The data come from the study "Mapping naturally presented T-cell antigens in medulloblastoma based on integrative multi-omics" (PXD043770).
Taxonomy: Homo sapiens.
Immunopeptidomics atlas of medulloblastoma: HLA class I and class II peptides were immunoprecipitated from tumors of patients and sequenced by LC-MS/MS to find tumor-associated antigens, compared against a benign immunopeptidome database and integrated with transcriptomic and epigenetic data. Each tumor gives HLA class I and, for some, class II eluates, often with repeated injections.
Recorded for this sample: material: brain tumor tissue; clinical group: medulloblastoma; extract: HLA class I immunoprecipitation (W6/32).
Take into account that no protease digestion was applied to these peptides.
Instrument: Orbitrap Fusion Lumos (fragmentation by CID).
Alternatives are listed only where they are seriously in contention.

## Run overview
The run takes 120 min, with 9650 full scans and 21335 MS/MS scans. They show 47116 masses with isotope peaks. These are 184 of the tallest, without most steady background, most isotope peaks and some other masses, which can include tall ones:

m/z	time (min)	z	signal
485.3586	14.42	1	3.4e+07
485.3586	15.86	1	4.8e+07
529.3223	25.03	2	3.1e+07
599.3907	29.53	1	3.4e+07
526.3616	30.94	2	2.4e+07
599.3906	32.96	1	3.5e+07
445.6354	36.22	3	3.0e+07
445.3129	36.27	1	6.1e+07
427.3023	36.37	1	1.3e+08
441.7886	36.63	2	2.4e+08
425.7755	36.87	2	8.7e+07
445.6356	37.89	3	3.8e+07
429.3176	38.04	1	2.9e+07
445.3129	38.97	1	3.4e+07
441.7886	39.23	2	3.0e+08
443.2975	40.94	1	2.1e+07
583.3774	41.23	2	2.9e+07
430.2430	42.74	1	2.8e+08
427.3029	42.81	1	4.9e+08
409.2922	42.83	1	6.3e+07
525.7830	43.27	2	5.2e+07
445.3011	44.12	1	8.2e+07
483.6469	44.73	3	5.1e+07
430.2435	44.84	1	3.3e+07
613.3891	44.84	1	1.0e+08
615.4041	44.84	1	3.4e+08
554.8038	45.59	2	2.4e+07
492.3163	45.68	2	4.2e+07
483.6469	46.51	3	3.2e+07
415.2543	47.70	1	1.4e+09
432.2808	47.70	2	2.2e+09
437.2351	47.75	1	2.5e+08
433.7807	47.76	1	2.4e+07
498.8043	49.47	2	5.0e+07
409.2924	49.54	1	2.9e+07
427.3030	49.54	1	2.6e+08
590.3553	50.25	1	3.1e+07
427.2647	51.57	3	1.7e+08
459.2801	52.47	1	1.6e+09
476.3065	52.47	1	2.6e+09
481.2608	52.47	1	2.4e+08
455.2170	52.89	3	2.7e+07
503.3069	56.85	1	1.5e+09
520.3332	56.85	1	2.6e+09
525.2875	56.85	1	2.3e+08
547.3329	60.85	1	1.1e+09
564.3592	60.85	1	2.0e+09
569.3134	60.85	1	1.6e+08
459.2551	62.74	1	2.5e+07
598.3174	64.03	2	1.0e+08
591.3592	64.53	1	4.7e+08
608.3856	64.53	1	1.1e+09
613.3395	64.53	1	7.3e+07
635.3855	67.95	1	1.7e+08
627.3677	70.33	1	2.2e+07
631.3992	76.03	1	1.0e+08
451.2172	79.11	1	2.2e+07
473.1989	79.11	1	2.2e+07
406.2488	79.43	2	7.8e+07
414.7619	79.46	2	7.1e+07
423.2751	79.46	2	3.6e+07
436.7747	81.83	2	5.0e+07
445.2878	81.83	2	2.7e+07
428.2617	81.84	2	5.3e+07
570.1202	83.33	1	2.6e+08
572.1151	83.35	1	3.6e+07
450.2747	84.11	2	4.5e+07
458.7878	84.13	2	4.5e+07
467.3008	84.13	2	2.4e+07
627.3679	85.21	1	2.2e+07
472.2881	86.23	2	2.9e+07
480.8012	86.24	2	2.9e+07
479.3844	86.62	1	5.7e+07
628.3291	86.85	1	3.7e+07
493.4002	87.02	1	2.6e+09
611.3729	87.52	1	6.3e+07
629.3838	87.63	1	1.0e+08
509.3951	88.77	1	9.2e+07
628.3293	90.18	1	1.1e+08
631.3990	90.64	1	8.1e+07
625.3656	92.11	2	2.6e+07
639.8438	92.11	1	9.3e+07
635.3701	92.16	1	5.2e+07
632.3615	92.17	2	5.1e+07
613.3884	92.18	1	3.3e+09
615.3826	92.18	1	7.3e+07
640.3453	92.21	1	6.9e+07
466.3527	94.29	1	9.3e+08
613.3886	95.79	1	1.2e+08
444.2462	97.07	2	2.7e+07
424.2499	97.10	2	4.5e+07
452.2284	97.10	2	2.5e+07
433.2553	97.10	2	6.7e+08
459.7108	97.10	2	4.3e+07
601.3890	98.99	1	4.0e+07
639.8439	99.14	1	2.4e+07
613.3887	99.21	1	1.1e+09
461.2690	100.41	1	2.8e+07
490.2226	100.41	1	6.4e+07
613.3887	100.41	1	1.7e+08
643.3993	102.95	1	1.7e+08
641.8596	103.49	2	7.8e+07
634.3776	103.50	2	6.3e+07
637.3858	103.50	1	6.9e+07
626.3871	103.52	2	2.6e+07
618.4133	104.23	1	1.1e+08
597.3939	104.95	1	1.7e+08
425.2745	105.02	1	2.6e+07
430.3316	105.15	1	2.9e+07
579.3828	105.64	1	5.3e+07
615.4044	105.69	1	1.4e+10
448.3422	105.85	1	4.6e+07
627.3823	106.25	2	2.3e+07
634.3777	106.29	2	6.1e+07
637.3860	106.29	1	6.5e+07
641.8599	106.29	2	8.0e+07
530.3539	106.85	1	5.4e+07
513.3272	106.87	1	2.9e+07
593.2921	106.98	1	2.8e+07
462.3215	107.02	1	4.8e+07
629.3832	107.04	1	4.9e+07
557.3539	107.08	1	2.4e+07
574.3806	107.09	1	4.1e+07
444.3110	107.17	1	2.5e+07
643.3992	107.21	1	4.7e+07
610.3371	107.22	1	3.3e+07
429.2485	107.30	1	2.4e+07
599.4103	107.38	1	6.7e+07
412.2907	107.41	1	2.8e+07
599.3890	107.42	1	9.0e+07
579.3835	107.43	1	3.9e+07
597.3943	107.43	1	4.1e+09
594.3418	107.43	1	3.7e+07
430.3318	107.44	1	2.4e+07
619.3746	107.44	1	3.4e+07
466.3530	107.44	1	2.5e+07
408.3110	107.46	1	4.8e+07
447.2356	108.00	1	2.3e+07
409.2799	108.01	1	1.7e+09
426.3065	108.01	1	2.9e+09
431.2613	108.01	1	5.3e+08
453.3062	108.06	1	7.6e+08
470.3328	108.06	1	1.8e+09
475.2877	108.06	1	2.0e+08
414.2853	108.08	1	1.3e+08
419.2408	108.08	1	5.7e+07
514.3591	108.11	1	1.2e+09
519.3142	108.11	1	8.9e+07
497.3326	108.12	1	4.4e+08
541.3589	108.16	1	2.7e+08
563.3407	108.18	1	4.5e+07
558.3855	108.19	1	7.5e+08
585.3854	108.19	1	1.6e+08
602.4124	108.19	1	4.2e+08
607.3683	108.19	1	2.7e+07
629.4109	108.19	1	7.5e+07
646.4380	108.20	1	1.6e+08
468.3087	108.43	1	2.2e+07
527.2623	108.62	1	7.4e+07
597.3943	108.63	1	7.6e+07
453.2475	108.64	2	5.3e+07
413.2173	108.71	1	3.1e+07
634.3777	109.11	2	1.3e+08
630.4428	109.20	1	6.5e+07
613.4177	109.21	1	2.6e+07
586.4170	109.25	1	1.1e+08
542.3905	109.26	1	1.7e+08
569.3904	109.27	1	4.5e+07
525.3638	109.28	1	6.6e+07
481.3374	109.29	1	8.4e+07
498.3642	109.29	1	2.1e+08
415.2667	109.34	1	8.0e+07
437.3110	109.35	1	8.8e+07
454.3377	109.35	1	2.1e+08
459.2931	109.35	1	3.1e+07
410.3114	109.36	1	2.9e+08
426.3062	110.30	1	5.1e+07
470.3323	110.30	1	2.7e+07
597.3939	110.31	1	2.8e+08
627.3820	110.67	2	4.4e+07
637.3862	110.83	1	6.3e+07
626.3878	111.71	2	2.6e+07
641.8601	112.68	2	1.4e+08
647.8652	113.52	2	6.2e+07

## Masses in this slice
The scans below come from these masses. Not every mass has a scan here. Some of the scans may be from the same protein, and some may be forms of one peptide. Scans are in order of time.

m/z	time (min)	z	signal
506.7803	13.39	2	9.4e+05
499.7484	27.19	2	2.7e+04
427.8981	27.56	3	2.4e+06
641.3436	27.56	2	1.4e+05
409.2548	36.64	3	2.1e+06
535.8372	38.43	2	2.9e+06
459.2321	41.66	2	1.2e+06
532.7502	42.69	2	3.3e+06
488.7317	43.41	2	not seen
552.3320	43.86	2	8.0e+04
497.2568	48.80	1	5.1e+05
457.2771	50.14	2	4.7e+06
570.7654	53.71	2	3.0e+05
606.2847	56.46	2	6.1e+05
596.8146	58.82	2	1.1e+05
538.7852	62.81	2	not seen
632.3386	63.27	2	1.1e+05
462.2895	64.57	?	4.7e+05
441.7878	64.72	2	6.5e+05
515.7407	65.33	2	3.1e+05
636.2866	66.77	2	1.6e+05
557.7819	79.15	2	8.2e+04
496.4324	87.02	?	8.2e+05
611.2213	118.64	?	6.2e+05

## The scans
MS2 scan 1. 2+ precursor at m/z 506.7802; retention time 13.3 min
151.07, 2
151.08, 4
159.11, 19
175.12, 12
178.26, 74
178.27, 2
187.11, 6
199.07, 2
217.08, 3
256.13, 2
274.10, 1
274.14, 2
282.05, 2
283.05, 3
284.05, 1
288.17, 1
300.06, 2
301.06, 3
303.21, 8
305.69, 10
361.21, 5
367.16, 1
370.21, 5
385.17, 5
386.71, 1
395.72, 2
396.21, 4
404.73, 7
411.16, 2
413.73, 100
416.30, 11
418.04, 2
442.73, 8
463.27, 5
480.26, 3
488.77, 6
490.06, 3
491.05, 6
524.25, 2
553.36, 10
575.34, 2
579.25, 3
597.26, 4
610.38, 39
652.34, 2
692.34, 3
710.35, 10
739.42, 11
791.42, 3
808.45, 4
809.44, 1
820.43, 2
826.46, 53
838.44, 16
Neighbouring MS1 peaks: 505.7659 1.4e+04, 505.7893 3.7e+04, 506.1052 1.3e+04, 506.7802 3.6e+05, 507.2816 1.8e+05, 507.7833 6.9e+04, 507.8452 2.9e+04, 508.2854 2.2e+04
First choice: SVSEGHLKR [99%]
Peaks accounted for:
175.12: y(1)
303.21: y(2)
416.30: y(3)
553.36: y(4)
610.38: y(5)
305.69: y(5) 2+
739.42: y(6)
370.21: y(6) 2+
826.46: y(7)
413.73: y(7) 2+
463.27: y(8) 2+
187.11: b(2)
274.14: b(3)
597.26: b(6)
710.35: b(7)
838.44: b(8)
361.21: y(6)-H2O 2+
808.45: y(7)-H2O
404.73: y(7)-H2O 2+
256.13: b(3)-H2O
385.17: b(4)-H2O
579.25: b(6)-H2O
692.34: b(7)-H2O
820.43: b(8)-H2O
159.11: a(2)
199.07: int(SE-H2O)
217.08: int(SE)
274.10: int(SEG)
411.16: int(SEGH)

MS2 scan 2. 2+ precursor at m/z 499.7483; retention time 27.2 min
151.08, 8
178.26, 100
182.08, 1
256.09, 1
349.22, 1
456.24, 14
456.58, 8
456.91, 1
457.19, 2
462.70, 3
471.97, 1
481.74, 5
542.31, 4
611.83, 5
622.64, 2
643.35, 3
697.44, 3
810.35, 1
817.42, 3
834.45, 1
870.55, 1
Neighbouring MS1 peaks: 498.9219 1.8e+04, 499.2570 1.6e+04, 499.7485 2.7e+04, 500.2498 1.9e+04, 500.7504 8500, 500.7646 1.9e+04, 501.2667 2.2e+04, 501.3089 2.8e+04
First choice: SRNAITSSY [90%]
Peaks accounted for:
182.08: y(1)
457.19: y(4)
542.31: b(5)
643.35: b(6)
817.42: b(8)

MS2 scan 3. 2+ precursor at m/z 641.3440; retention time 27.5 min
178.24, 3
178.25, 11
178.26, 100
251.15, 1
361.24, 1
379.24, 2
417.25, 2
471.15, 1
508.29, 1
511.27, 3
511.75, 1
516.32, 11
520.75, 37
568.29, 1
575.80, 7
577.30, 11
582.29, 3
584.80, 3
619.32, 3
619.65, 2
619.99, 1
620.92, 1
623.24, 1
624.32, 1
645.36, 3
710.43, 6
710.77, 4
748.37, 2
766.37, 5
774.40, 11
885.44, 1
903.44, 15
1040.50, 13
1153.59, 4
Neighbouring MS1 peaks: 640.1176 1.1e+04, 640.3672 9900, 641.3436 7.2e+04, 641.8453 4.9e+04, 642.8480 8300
First choice: KIHEEEVREL [99%]
Peaks accounted for:
417.25: y(3)
516.32: y(4)
645.36: y(5)
774.40: y(6)
903.44: y(7)
1040.50: y(8)
520.75: y(8) 2+
1153.59: y(9)
577.30: y(9) 2+
379.24: b(3)
508.29: b(4)
766.37: b(6)
511.27: b(8) 2+
575.80: b(9) 2+
885.44: y(7)-H2O
511.75: y(8)-H2O 2+
568.29: y(9)-H2O 2+
361.24: b(3)-H2O
619.32: b(5)-H2O
748.37: b(6)-H2O
251.15: int(IH)

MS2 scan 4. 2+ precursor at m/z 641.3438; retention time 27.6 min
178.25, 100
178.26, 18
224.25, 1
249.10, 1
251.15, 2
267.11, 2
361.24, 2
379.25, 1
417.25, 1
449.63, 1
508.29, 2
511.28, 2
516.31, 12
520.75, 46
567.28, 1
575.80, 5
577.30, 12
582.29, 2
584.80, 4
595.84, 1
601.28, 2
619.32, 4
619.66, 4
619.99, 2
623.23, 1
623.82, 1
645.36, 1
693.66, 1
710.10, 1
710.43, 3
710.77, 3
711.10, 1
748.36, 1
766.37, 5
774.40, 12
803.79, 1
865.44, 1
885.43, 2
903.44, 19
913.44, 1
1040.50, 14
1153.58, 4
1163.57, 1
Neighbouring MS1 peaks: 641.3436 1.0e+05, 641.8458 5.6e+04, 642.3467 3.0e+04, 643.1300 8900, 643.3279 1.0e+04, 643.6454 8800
Same precursor as scan 3 and at about the same time. Recurring here: that scan's y(4), y(5), y(6), y(7), y(8), y(8) 2+, y(9) and y(9) 2+.
First choice: KIHEEEVREL [99%]
Peaks accounted for:
417.25: y(3)
516.31: y(4)
645.36: y(5)
774.40: y(6)
903.44: y(7)
1040.50: y(8)
520.75: y(8) 2+
1153.58: y(9)
577.30: y(9) 2+
379.25: b(3)
508.29: b(4)
766.37: b(6)
865.44: b(7)
511.28: b(8) 2+
575.80: b(9) 2+
885.43: y(7)-H2O
361.24: b(3)-H2O
619.32: b(5)-H2O
748.36: b(6)-H2O
567.28: b(9)-NH3 2+
249.10: int(HE-H2O)
251.15: int(IH)
267.11: int(HE)

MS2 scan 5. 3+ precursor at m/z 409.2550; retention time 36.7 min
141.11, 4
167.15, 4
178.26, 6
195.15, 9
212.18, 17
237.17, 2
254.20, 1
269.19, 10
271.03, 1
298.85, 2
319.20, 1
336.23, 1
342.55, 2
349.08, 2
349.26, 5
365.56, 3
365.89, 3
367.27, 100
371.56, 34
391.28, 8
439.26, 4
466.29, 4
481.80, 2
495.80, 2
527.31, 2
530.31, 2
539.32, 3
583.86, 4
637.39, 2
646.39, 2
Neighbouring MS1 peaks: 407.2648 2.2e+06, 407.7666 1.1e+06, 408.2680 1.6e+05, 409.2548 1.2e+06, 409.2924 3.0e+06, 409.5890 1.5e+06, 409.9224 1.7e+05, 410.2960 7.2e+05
First choice: RRLGPGTRLSL [60%]
Peaks accounted for:
646.39: y(6)
637.39: b(6)
319.20: b(6) 2+
466.29: b(4)-NH3
439.26: b(8)-NH3 2+
495.80: b(9)-NH3 2+
539.32: b(10)-NH3 2+

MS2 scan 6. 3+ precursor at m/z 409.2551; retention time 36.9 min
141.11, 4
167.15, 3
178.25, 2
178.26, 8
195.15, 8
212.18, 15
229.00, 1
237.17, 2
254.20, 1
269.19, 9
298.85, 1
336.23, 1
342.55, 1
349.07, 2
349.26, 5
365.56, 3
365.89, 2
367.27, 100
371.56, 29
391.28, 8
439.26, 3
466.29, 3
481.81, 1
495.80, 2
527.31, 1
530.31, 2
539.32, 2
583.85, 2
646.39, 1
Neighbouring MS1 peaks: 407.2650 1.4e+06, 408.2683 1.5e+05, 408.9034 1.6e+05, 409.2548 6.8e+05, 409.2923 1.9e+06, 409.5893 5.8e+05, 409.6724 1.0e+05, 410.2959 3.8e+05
First choice: RRLGPGTRLSL [60%]
Peaks accounted for:
646.39: y(6)
466.29: b(4)-NH3
439.26: b(8)-NH3 2+
495.80: b(9)-NH3 2+
539.32: b(10)-NH3 2+

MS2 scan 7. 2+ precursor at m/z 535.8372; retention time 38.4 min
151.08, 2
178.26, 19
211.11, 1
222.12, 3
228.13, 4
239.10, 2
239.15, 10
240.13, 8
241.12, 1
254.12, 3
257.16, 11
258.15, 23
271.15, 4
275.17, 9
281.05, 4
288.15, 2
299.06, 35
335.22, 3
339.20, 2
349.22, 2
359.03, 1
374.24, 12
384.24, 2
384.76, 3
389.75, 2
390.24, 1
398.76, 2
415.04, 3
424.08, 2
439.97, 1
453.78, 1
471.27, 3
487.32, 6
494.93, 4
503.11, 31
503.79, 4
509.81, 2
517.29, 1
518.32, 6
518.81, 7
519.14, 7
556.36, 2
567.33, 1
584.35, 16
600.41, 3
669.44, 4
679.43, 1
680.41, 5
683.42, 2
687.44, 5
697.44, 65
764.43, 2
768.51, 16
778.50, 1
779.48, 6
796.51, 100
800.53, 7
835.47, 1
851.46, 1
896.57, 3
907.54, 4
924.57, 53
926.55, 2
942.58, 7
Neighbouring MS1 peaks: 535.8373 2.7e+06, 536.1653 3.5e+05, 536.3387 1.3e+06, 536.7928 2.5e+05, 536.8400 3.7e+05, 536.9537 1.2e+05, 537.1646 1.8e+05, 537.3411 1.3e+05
First choice: NRLSLLVQK [99%]
Peaks accounted for:
275.17: y(2)
374.24: y(3)
487.32: y(4)
600.41: y(5)
687.44: y(6)
800.53: y(7)
271.15: b(2)
384.24: b(3)
471.27: b(4)
584.35: b(5)
697.44: b(6)
349.22: b(6) 2+
796.51: b(7)
398.76: b(7) 2+
924.57: b(8)
257.16: y(2)-H2O
258.15: y(2)-NH3
254.12: b(2)-NH3
567.33: b(5)-NH3
679.43: b(6)-H2O
680.41: b(6)-NH3
778.50: b(7)-H2O
779.48: b(7)-NH3
389.75: b(7)-H2O 2+
390.24: b(7)-NH3 2+
907.54: b(8)-NH3
453.78: b(8)-H2O 2+
556.36: a(5)
669.44: a(6)
768.51: a(7)
896.57: a(8)
228.13: int(VQ)

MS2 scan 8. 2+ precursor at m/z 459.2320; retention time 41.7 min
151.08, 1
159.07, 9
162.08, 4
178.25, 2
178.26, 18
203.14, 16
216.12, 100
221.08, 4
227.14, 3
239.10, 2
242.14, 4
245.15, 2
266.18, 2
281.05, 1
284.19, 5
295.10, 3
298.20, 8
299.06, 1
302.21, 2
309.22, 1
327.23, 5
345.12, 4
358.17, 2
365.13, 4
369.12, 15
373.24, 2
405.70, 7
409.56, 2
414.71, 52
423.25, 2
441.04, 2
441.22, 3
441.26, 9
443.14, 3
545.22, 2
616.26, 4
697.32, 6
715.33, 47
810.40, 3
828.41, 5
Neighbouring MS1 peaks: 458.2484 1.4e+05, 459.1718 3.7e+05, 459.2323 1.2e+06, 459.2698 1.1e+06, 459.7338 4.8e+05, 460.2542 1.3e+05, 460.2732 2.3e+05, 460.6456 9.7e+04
First choice: ESAEQAVLA [99%]
Peaks accounted for:
203.14: y(2)
302.21: y(3)
373.24: y(4)
545.22: b(5)
616.26: b(6)
715.33: b(7)
828.41: b(8)
697.32: b(7)-H2O
810.40: b(8)-H2O

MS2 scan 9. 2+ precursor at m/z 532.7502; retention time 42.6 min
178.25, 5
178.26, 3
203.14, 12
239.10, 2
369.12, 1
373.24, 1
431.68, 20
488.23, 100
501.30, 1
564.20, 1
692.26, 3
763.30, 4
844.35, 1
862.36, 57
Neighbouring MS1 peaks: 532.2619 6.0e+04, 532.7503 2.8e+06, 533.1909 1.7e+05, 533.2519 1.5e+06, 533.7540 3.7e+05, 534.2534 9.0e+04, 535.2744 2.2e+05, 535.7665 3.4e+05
Compared with scan 8, the neutral mass is about 147.04 Da heavier. Recurring here: that scan's y(2) and y(4). Moved by the same mass: scan 8's b(5) to 692.26 (b(6) here), b(6) to 763.30 (b(7) here), b(7) to 862.36 (b(8) here).
First choice: M(ox)ESAEQAVLA [90%]
Peaks accounted for:
203.14: y(2)
373.24: y(4)
501.30: y(5)
564.20: b(5)
692.26: b(6)
763.30: b(7)
862.36: b(8)
844.35: b(8)-H2O

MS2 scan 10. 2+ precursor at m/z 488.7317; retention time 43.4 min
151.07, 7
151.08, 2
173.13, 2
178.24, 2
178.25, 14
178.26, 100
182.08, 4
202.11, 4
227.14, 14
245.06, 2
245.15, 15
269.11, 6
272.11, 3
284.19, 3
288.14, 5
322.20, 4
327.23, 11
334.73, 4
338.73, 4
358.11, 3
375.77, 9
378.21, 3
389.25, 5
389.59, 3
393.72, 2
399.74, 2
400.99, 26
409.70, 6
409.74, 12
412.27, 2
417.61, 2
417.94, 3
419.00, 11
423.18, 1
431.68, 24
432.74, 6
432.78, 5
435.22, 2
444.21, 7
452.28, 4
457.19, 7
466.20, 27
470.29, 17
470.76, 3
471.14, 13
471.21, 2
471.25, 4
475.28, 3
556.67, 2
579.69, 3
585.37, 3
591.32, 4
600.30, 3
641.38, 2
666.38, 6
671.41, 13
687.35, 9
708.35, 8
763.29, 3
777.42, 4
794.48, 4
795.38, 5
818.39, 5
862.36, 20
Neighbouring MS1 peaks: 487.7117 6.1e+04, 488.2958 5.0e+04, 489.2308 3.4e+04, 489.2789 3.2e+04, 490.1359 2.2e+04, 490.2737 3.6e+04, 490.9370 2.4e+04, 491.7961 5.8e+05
First choice: ASMPHALSY [90%]
Peaks accounted for:
182.08: y(1)
269.11: y(2)
687.35: y(6)
818.39: y(7)
409.70: y(7) 2+
708.35: b(7)
795.38: b(8)
435.22: y(4)-H2O
444.21: y(8)-H2O 2+
272.11: b(3)-H2O

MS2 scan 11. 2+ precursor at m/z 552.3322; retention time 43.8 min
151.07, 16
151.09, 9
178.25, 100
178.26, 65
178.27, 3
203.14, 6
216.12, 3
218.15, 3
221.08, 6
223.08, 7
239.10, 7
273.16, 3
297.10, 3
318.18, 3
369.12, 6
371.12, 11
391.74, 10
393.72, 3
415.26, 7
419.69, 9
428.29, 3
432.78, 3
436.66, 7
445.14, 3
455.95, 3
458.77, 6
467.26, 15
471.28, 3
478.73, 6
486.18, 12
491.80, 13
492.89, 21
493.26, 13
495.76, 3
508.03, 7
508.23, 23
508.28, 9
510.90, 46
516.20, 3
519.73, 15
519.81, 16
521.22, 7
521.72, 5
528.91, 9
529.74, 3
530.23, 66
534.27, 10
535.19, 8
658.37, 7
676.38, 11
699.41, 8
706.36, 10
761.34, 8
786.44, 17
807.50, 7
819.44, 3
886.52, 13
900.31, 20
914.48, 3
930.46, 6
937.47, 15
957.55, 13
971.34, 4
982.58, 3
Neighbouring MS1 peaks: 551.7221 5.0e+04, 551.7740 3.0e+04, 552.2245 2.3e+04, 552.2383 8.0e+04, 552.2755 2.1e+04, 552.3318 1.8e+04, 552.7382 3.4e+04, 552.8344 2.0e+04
First choice: RTLFASPLAK [90%]
Peaks accounted for:
218.15: y(2)
428.29: y(4)
676.38: b(6)
886.52: b(8)
957.55: b(9)
658.37: b(6)-H2O

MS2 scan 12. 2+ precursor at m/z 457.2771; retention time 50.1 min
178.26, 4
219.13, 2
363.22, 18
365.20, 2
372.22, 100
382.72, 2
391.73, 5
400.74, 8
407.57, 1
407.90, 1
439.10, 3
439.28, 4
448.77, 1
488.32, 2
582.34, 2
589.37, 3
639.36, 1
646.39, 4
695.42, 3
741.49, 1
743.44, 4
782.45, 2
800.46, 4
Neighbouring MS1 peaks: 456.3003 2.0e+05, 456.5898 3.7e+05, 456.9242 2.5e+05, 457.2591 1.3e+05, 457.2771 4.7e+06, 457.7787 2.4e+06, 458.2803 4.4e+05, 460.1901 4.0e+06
First choice: LGPGTRLSL [99%]
Peaks accounted for:
219.13: y(2)
488.32: y(4)
589.37: y(5)
646.39: y(6)
743.44: y(7)
372.22: y(7) 2+
800.46: y(8)
400.74: y(8) 2+
582.34: b(6)
695.42: b(7)
782.45: b(8)
391.73: b(8) 2+
363.22: y(7)-H2O 2+
382.72: b(8)-H2O 2+

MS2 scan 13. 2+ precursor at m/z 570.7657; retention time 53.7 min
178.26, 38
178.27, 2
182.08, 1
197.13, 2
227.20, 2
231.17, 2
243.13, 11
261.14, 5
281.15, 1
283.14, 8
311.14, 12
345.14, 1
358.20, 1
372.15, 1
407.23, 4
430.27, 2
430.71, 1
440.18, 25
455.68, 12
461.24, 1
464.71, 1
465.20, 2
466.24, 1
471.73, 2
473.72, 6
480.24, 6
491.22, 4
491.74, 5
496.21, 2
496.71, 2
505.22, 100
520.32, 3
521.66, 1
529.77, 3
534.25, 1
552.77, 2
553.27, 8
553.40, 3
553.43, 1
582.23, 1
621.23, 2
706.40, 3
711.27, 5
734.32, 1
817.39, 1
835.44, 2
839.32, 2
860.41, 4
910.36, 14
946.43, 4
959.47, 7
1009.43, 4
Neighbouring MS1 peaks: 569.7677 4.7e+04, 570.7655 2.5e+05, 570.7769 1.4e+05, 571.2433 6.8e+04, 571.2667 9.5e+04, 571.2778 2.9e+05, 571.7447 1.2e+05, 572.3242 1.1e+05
First choice: FM(ox)ESAEQAVL [90%]
Peaks accounted for:
231.17: y(2)
430.27: y(4)
582.23: b(5)
711.27: b(6)
839.32: b(7)
910.36: b(8)
1009.43: b(9)

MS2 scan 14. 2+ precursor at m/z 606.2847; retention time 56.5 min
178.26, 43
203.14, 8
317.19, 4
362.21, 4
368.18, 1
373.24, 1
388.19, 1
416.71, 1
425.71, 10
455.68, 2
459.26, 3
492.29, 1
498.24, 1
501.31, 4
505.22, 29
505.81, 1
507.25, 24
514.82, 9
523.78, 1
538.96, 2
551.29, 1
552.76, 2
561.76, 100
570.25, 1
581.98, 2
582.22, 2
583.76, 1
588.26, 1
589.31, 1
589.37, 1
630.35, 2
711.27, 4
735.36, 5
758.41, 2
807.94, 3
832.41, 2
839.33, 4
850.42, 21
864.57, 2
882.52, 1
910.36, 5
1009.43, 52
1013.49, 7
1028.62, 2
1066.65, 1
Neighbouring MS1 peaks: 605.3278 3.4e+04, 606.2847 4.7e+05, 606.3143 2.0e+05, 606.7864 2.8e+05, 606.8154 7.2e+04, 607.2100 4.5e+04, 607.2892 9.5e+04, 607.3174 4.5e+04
Compared with scan 13, the neutral mass is about 71.04 Da heavier. Recurring here: scan 13's b(5), b(6), b(7), b(8) and b(9). Moved by the same mass: that scan's y(4) to 501.31 (y(5) here).
First choice: FM(ox)ESAEQAVLA [99%]
Peaks accounted for:
203.14: y(2)
373.24: y(4)
501.31: y(5)
630.35: y(6)
582.22: b(5)
711.27: b(6)
839.33: b(7)
910.36: b(8)
1009.43: b(9)

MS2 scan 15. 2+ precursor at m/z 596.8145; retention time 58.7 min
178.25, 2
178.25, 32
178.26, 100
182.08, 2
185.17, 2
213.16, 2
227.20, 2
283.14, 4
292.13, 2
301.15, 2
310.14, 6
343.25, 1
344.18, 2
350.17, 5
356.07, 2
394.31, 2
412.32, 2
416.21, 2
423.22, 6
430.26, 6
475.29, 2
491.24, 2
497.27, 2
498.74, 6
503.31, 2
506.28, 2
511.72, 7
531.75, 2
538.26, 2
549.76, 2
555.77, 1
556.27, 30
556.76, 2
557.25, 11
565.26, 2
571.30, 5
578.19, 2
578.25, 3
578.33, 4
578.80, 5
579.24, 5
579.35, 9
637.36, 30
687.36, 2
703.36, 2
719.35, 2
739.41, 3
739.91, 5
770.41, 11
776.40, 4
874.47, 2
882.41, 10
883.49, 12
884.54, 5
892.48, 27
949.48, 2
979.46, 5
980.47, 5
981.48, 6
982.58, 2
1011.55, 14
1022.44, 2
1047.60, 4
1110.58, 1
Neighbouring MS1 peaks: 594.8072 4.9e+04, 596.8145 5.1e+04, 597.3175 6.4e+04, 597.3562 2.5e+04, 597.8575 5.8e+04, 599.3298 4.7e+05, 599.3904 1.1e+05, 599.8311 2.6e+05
First choice: ATQPGTTILQY [99%]
Peaks accounted for:
182.08: y(1)
310.14: y(2)
423.22: y(3)
637.36: y(5)
892.48: y(8)
301.15: b(3)
556.27: b(6)
770.41: b(8)
883.49: b(9)
1011.55: b(10)
292.13: y(2)-H2O
874.47: y(8)-H2O
283.14: b(3)-H2O
538.26: b(6)-H2O

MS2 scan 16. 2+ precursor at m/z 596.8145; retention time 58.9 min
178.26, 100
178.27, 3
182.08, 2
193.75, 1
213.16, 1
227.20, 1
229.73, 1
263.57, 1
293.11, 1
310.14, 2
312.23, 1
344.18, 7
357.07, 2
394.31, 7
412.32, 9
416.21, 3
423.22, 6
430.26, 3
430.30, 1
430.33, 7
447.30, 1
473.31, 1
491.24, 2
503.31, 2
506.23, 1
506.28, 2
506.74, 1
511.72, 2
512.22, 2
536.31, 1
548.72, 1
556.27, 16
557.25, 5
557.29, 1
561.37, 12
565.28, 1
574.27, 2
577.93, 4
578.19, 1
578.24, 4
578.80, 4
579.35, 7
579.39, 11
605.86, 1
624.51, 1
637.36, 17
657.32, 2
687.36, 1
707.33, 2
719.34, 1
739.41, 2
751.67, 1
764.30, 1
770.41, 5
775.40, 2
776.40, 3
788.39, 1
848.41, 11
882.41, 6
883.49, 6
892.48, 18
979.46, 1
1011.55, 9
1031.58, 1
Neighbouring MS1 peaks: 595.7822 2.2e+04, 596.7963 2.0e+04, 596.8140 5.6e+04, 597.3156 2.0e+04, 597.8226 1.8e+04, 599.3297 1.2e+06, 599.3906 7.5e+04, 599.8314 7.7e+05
The same precursor as scan 15 and at about the same time. Shared peaks include that scan's b(8), b(9), b(10), y(1), y(2), y(3), y(5) and y(8).
First choice: ATQPGTTILQY [99%]
Peaks accounted for:
182.08: y(1)
310.14: y(2)
423.22: y(3)
536.31: y(4)
637.36: y(5)
892.48: y(8)
556.27: b(6)
657.32: b(7)
770.41: b(8)
883.49: b(9)
1011.55: b(10)
293.11: y(2)-NH3

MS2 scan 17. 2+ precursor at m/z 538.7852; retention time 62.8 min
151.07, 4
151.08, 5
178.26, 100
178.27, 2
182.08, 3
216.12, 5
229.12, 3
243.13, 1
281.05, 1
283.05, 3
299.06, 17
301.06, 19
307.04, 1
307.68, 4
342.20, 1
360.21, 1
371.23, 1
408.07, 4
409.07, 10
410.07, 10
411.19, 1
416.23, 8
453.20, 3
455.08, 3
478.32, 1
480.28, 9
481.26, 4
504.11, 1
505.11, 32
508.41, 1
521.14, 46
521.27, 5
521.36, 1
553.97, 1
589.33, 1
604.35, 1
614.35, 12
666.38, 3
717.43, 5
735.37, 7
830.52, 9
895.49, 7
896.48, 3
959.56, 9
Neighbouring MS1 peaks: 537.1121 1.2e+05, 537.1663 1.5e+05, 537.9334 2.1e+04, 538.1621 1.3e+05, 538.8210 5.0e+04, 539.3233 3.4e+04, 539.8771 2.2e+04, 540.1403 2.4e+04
First choice: EVLPINTQY [90%]
Peaks accounted for:
182.08: y(1)
411.19: y(3)
735.37: y(6)
229.12: b(2)
342.20: b(3)
666.38: b(6)
895.49: b(8)

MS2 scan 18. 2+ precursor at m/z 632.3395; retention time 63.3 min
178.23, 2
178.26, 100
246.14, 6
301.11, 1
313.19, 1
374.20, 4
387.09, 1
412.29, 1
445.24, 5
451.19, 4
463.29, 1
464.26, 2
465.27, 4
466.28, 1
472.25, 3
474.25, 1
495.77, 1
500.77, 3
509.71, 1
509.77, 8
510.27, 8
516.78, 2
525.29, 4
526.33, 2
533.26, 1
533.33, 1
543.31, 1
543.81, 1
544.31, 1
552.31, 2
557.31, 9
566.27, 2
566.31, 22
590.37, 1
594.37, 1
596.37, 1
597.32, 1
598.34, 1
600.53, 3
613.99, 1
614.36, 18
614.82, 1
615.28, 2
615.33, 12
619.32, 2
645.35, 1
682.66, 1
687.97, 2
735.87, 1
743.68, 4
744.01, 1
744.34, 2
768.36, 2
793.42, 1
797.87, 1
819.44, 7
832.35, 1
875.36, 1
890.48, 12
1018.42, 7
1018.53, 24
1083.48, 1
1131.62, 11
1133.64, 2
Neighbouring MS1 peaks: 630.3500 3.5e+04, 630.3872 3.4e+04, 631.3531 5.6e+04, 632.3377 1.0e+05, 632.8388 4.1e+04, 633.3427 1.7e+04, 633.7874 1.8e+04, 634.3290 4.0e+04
First choice: TRVDFSLAGALN [99%]
Peaks accounted for:
246.14: y(2)
374.20: y(4)
445.24: y(5)
645.35: y(7)
472.25: b(4)
619.32: b(5)
819.44: b(7)
890.48: b(8)
474.25: b(9) 2+
1018.53: b(10)
509.77: b(10) 2+
1131.62: b(11)
566.31: b(11) 2+
500.77: b(10)-H2O 2+
557.31: b(11)-H2O 2+
313.19: int(LAGA)
510.27: b(10) 2+ 13C

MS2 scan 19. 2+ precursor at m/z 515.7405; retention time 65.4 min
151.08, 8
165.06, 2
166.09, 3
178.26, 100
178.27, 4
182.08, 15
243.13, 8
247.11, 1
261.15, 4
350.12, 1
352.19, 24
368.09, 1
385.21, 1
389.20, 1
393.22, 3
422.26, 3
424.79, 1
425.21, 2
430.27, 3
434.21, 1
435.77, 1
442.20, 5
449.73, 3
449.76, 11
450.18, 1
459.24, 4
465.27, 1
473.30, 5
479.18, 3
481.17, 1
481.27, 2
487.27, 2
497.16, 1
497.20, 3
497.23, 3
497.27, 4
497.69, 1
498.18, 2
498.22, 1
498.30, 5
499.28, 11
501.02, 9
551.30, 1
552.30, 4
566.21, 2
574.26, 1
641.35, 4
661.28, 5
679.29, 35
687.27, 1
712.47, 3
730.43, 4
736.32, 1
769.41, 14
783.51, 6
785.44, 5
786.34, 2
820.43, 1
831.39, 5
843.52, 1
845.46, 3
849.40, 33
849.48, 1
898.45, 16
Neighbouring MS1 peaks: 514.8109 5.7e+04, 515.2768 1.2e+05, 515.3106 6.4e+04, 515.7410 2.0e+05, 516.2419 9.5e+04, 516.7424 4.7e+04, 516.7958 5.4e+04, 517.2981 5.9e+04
First choice: FDSESIGIY [99%]
Peaks accounted for:
182.08: y(1)
352.19: y(3)
465.27: y(4)
552.30: y(5)
479.18: b(4)
566.21: b(5)
679.29: b(6)
736.32: b(7)
849.40: b(8)
661.28: b(6)-H2O
831.39: b(8)-H2O

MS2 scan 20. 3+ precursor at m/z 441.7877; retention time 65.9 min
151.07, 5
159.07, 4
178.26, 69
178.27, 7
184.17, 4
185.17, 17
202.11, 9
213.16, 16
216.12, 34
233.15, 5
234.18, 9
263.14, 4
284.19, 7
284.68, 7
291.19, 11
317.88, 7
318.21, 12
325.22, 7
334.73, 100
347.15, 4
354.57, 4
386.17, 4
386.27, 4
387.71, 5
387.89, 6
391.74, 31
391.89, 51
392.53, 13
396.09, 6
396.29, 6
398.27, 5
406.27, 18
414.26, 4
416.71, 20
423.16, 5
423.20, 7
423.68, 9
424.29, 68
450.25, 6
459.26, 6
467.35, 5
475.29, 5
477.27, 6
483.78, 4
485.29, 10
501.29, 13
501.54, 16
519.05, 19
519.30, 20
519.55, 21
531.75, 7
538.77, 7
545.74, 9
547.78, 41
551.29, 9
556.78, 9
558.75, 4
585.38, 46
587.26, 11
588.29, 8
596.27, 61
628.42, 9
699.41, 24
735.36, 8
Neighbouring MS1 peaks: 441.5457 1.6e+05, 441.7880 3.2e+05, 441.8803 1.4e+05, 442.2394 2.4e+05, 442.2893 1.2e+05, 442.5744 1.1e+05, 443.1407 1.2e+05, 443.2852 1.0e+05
First choice: unassigned

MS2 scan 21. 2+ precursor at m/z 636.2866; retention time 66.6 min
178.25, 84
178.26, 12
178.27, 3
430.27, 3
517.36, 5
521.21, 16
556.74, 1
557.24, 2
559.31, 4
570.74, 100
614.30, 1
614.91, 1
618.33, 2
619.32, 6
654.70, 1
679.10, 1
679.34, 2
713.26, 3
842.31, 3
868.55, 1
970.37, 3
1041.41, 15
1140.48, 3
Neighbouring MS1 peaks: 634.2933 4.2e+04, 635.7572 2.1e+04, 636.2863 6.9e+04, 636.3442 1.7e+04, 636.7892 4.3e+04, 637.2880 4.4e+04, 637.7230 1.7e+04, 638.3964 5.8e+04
Relative to scan 13, this peptide measures about 131.04 Da heavier. Shared peaks include scan 13's y(4). Moved by the same mass: scan 13's b(5) to 713.26 (b(6) here), b(6) to 842.31 (b(7) here), b(7) to 970.37 (b(8) here), b(8) to 1041.41 (b(9) here), b(9) to 1140.48 (b(10) here).
First choice: M(ox)FMESAEQAVL [60%] or MFM(ox)ESAEQAVL [30%]
These differ only in where the modification sits.
Peaks accounted for under the best match:
430.27: y(4)
559.31: y(5)
713.26: b(6)
842.31: b(7)
970.37: b(8)
1041.41: b(9)
1140.48: b(10)

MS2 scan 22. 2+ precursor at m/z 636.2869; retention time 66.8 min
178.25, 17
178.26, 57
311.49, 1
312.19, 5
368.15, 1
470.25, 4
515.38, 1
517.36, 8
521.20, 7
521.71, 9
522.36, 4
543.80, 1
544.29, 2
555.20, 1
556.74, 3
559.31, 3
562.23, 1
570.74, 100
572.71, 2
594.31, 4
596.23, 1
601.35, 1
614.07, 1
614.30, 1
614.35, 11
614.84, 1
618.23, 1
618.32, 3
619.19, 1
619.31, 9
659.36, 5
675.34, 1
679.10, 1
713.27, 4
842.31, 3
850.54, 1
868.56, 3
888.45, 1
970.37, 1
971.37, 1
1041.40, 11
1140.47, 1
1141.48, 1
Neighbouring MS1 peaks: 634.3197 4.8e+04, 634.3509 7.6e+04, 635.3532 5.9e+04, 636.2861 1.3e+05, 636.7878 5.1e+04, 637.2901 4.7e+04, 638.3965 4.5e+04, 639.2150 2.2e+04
Relative to scan 13, the neutral mass is about 131.04 Da heavier. Moved by the same mass: that scan's b(5) to 713.27 (b(6) here), b(6) to 842.31 (b(7) here), b(7) to 970.37 (b(8) here), b(8) to 1041.40 (b(9) here), b(9) to 1140.47 (b(10) here).
First choice: M(ox)FMESAEQAVL [50%] or MFM(ox)ESAEQAVL [40%]
These differ only in where the modification sits.
Peaks accounted for under the best match:
559.31: y(5)
555.20: b(4)
713.27: b(6)
842.31: b(7)
970.37: b(8)
1041.40: b(9)
1140.47: b(10)
971.37: b(8) 13C

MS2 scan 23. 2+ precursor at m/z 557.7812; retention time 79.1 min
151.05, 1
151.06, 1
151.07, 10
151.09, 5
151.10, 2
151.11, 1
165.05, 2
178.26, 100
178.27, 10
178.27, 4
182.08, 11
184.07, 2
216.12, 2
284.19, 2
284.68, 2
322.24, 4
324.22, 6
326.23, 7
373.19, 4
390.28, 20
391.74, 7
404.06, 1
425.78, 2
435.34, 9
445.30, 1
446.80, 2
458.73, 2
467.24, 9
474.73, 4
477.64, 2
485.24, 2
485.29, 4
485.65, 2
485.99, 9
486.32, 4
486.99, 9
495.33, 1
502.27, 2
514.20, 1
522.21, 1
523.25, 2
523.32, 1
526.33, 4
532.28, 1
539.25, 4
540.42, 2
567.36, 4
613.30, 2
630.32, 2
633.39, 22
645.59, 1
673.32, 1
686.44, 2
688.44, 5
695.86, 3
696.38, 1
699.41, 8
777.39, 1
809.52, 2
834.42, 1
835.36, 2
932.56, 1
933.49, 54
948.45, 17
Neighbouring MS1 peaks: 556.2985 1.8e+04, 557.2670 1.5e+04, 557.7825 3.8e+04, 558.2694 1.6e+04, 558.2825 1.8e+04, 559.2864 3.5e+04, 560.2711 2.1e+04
First choice: YPAGLGAFGVY [99%]
Peaks accounted for:
182.08: y(1)
485.24: y(4)
613.30: y(6)
502.27: b(5)
630.32: b(7)
777.39: b(8)
834.42: b(9)
933.49: b(10)

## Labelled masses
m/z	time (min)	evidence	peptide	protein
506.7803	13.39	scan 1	SVSEGHLKR	GFAP
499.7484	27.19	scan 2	SRNAITSSY	POM121 (or a close relative)
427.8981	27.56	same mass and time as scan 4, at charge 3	KIHEEEVREL	GFAP
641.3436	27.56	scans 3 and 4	KIHEEEVREL	GFAP
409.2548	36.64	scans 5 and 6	RRLGPGTRLSL (uncertain)	GFAP, if the peptide is right
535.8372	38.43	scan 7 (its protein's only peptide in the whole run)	NRLSLLVQK	RGS18 (rests on one peptide)
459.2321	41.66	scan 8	ESAEQAVLA	DBN1
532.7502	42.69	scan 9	M(ox)ESAEQAVLA	DBN1
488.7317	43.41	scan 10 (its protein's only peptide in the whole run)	ASMPHALSY	ITGA10 (rests on one peptide)
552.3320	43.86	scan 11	RTLFASPLAK	POM121
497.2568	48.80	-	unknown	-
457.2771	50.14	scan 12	LGPGTRLSL	GFAP
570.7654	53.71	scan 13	FM(ox)ESAEQAVL	DBN1
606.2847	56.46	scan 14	FM(ox)ESAEQAVLA	DBN1
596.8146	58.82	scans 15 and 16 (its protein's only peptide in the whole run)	ATQPGTTILQY	CREB1 (rests on one peptide)
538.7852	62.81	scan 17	EVLPINTQY	SLC25A46
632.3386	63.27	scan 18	TRVDFSLAGALN	GFAP
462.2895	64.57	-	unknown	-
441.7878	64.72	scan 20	unknown	-
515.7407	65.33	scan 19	FDSESIGIY	MACROH2A1 (or a close relative)
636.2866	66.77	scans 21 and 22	M(ox)FMESAEQAVL (site uncertain)	DBN1
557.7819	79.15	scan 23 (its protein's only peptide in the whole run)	YPAGLGAFGVY	EXOC3L2 (rests on one peptide)
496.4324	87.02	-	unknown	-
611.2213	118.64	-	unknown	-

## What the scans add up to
- Scans 1, 3, 4, 12 and 18: 4 peptides of Glial fibrillary acidic protein (GFAP, P14136). These scans cover residues 31-39, 48-59, 202-211 and 398-406 of its 432 residues. Scans 5 and 6 may belong here too.
- Scans 2 and 11: 2 peptides of Nuclear envelope pore membrane protein POM 121 (POM121, Q96HA1). These scans cover residues 103-112 and 409-417 of its 1249 residues. 1 of the peptides could also come from a close relative.
- Scans 8, 9, 13, 14, 21 and 22: 5 peptides of Drebrin (DBN1, Q16643). These scans cover residues 422-433 of its 649 residues.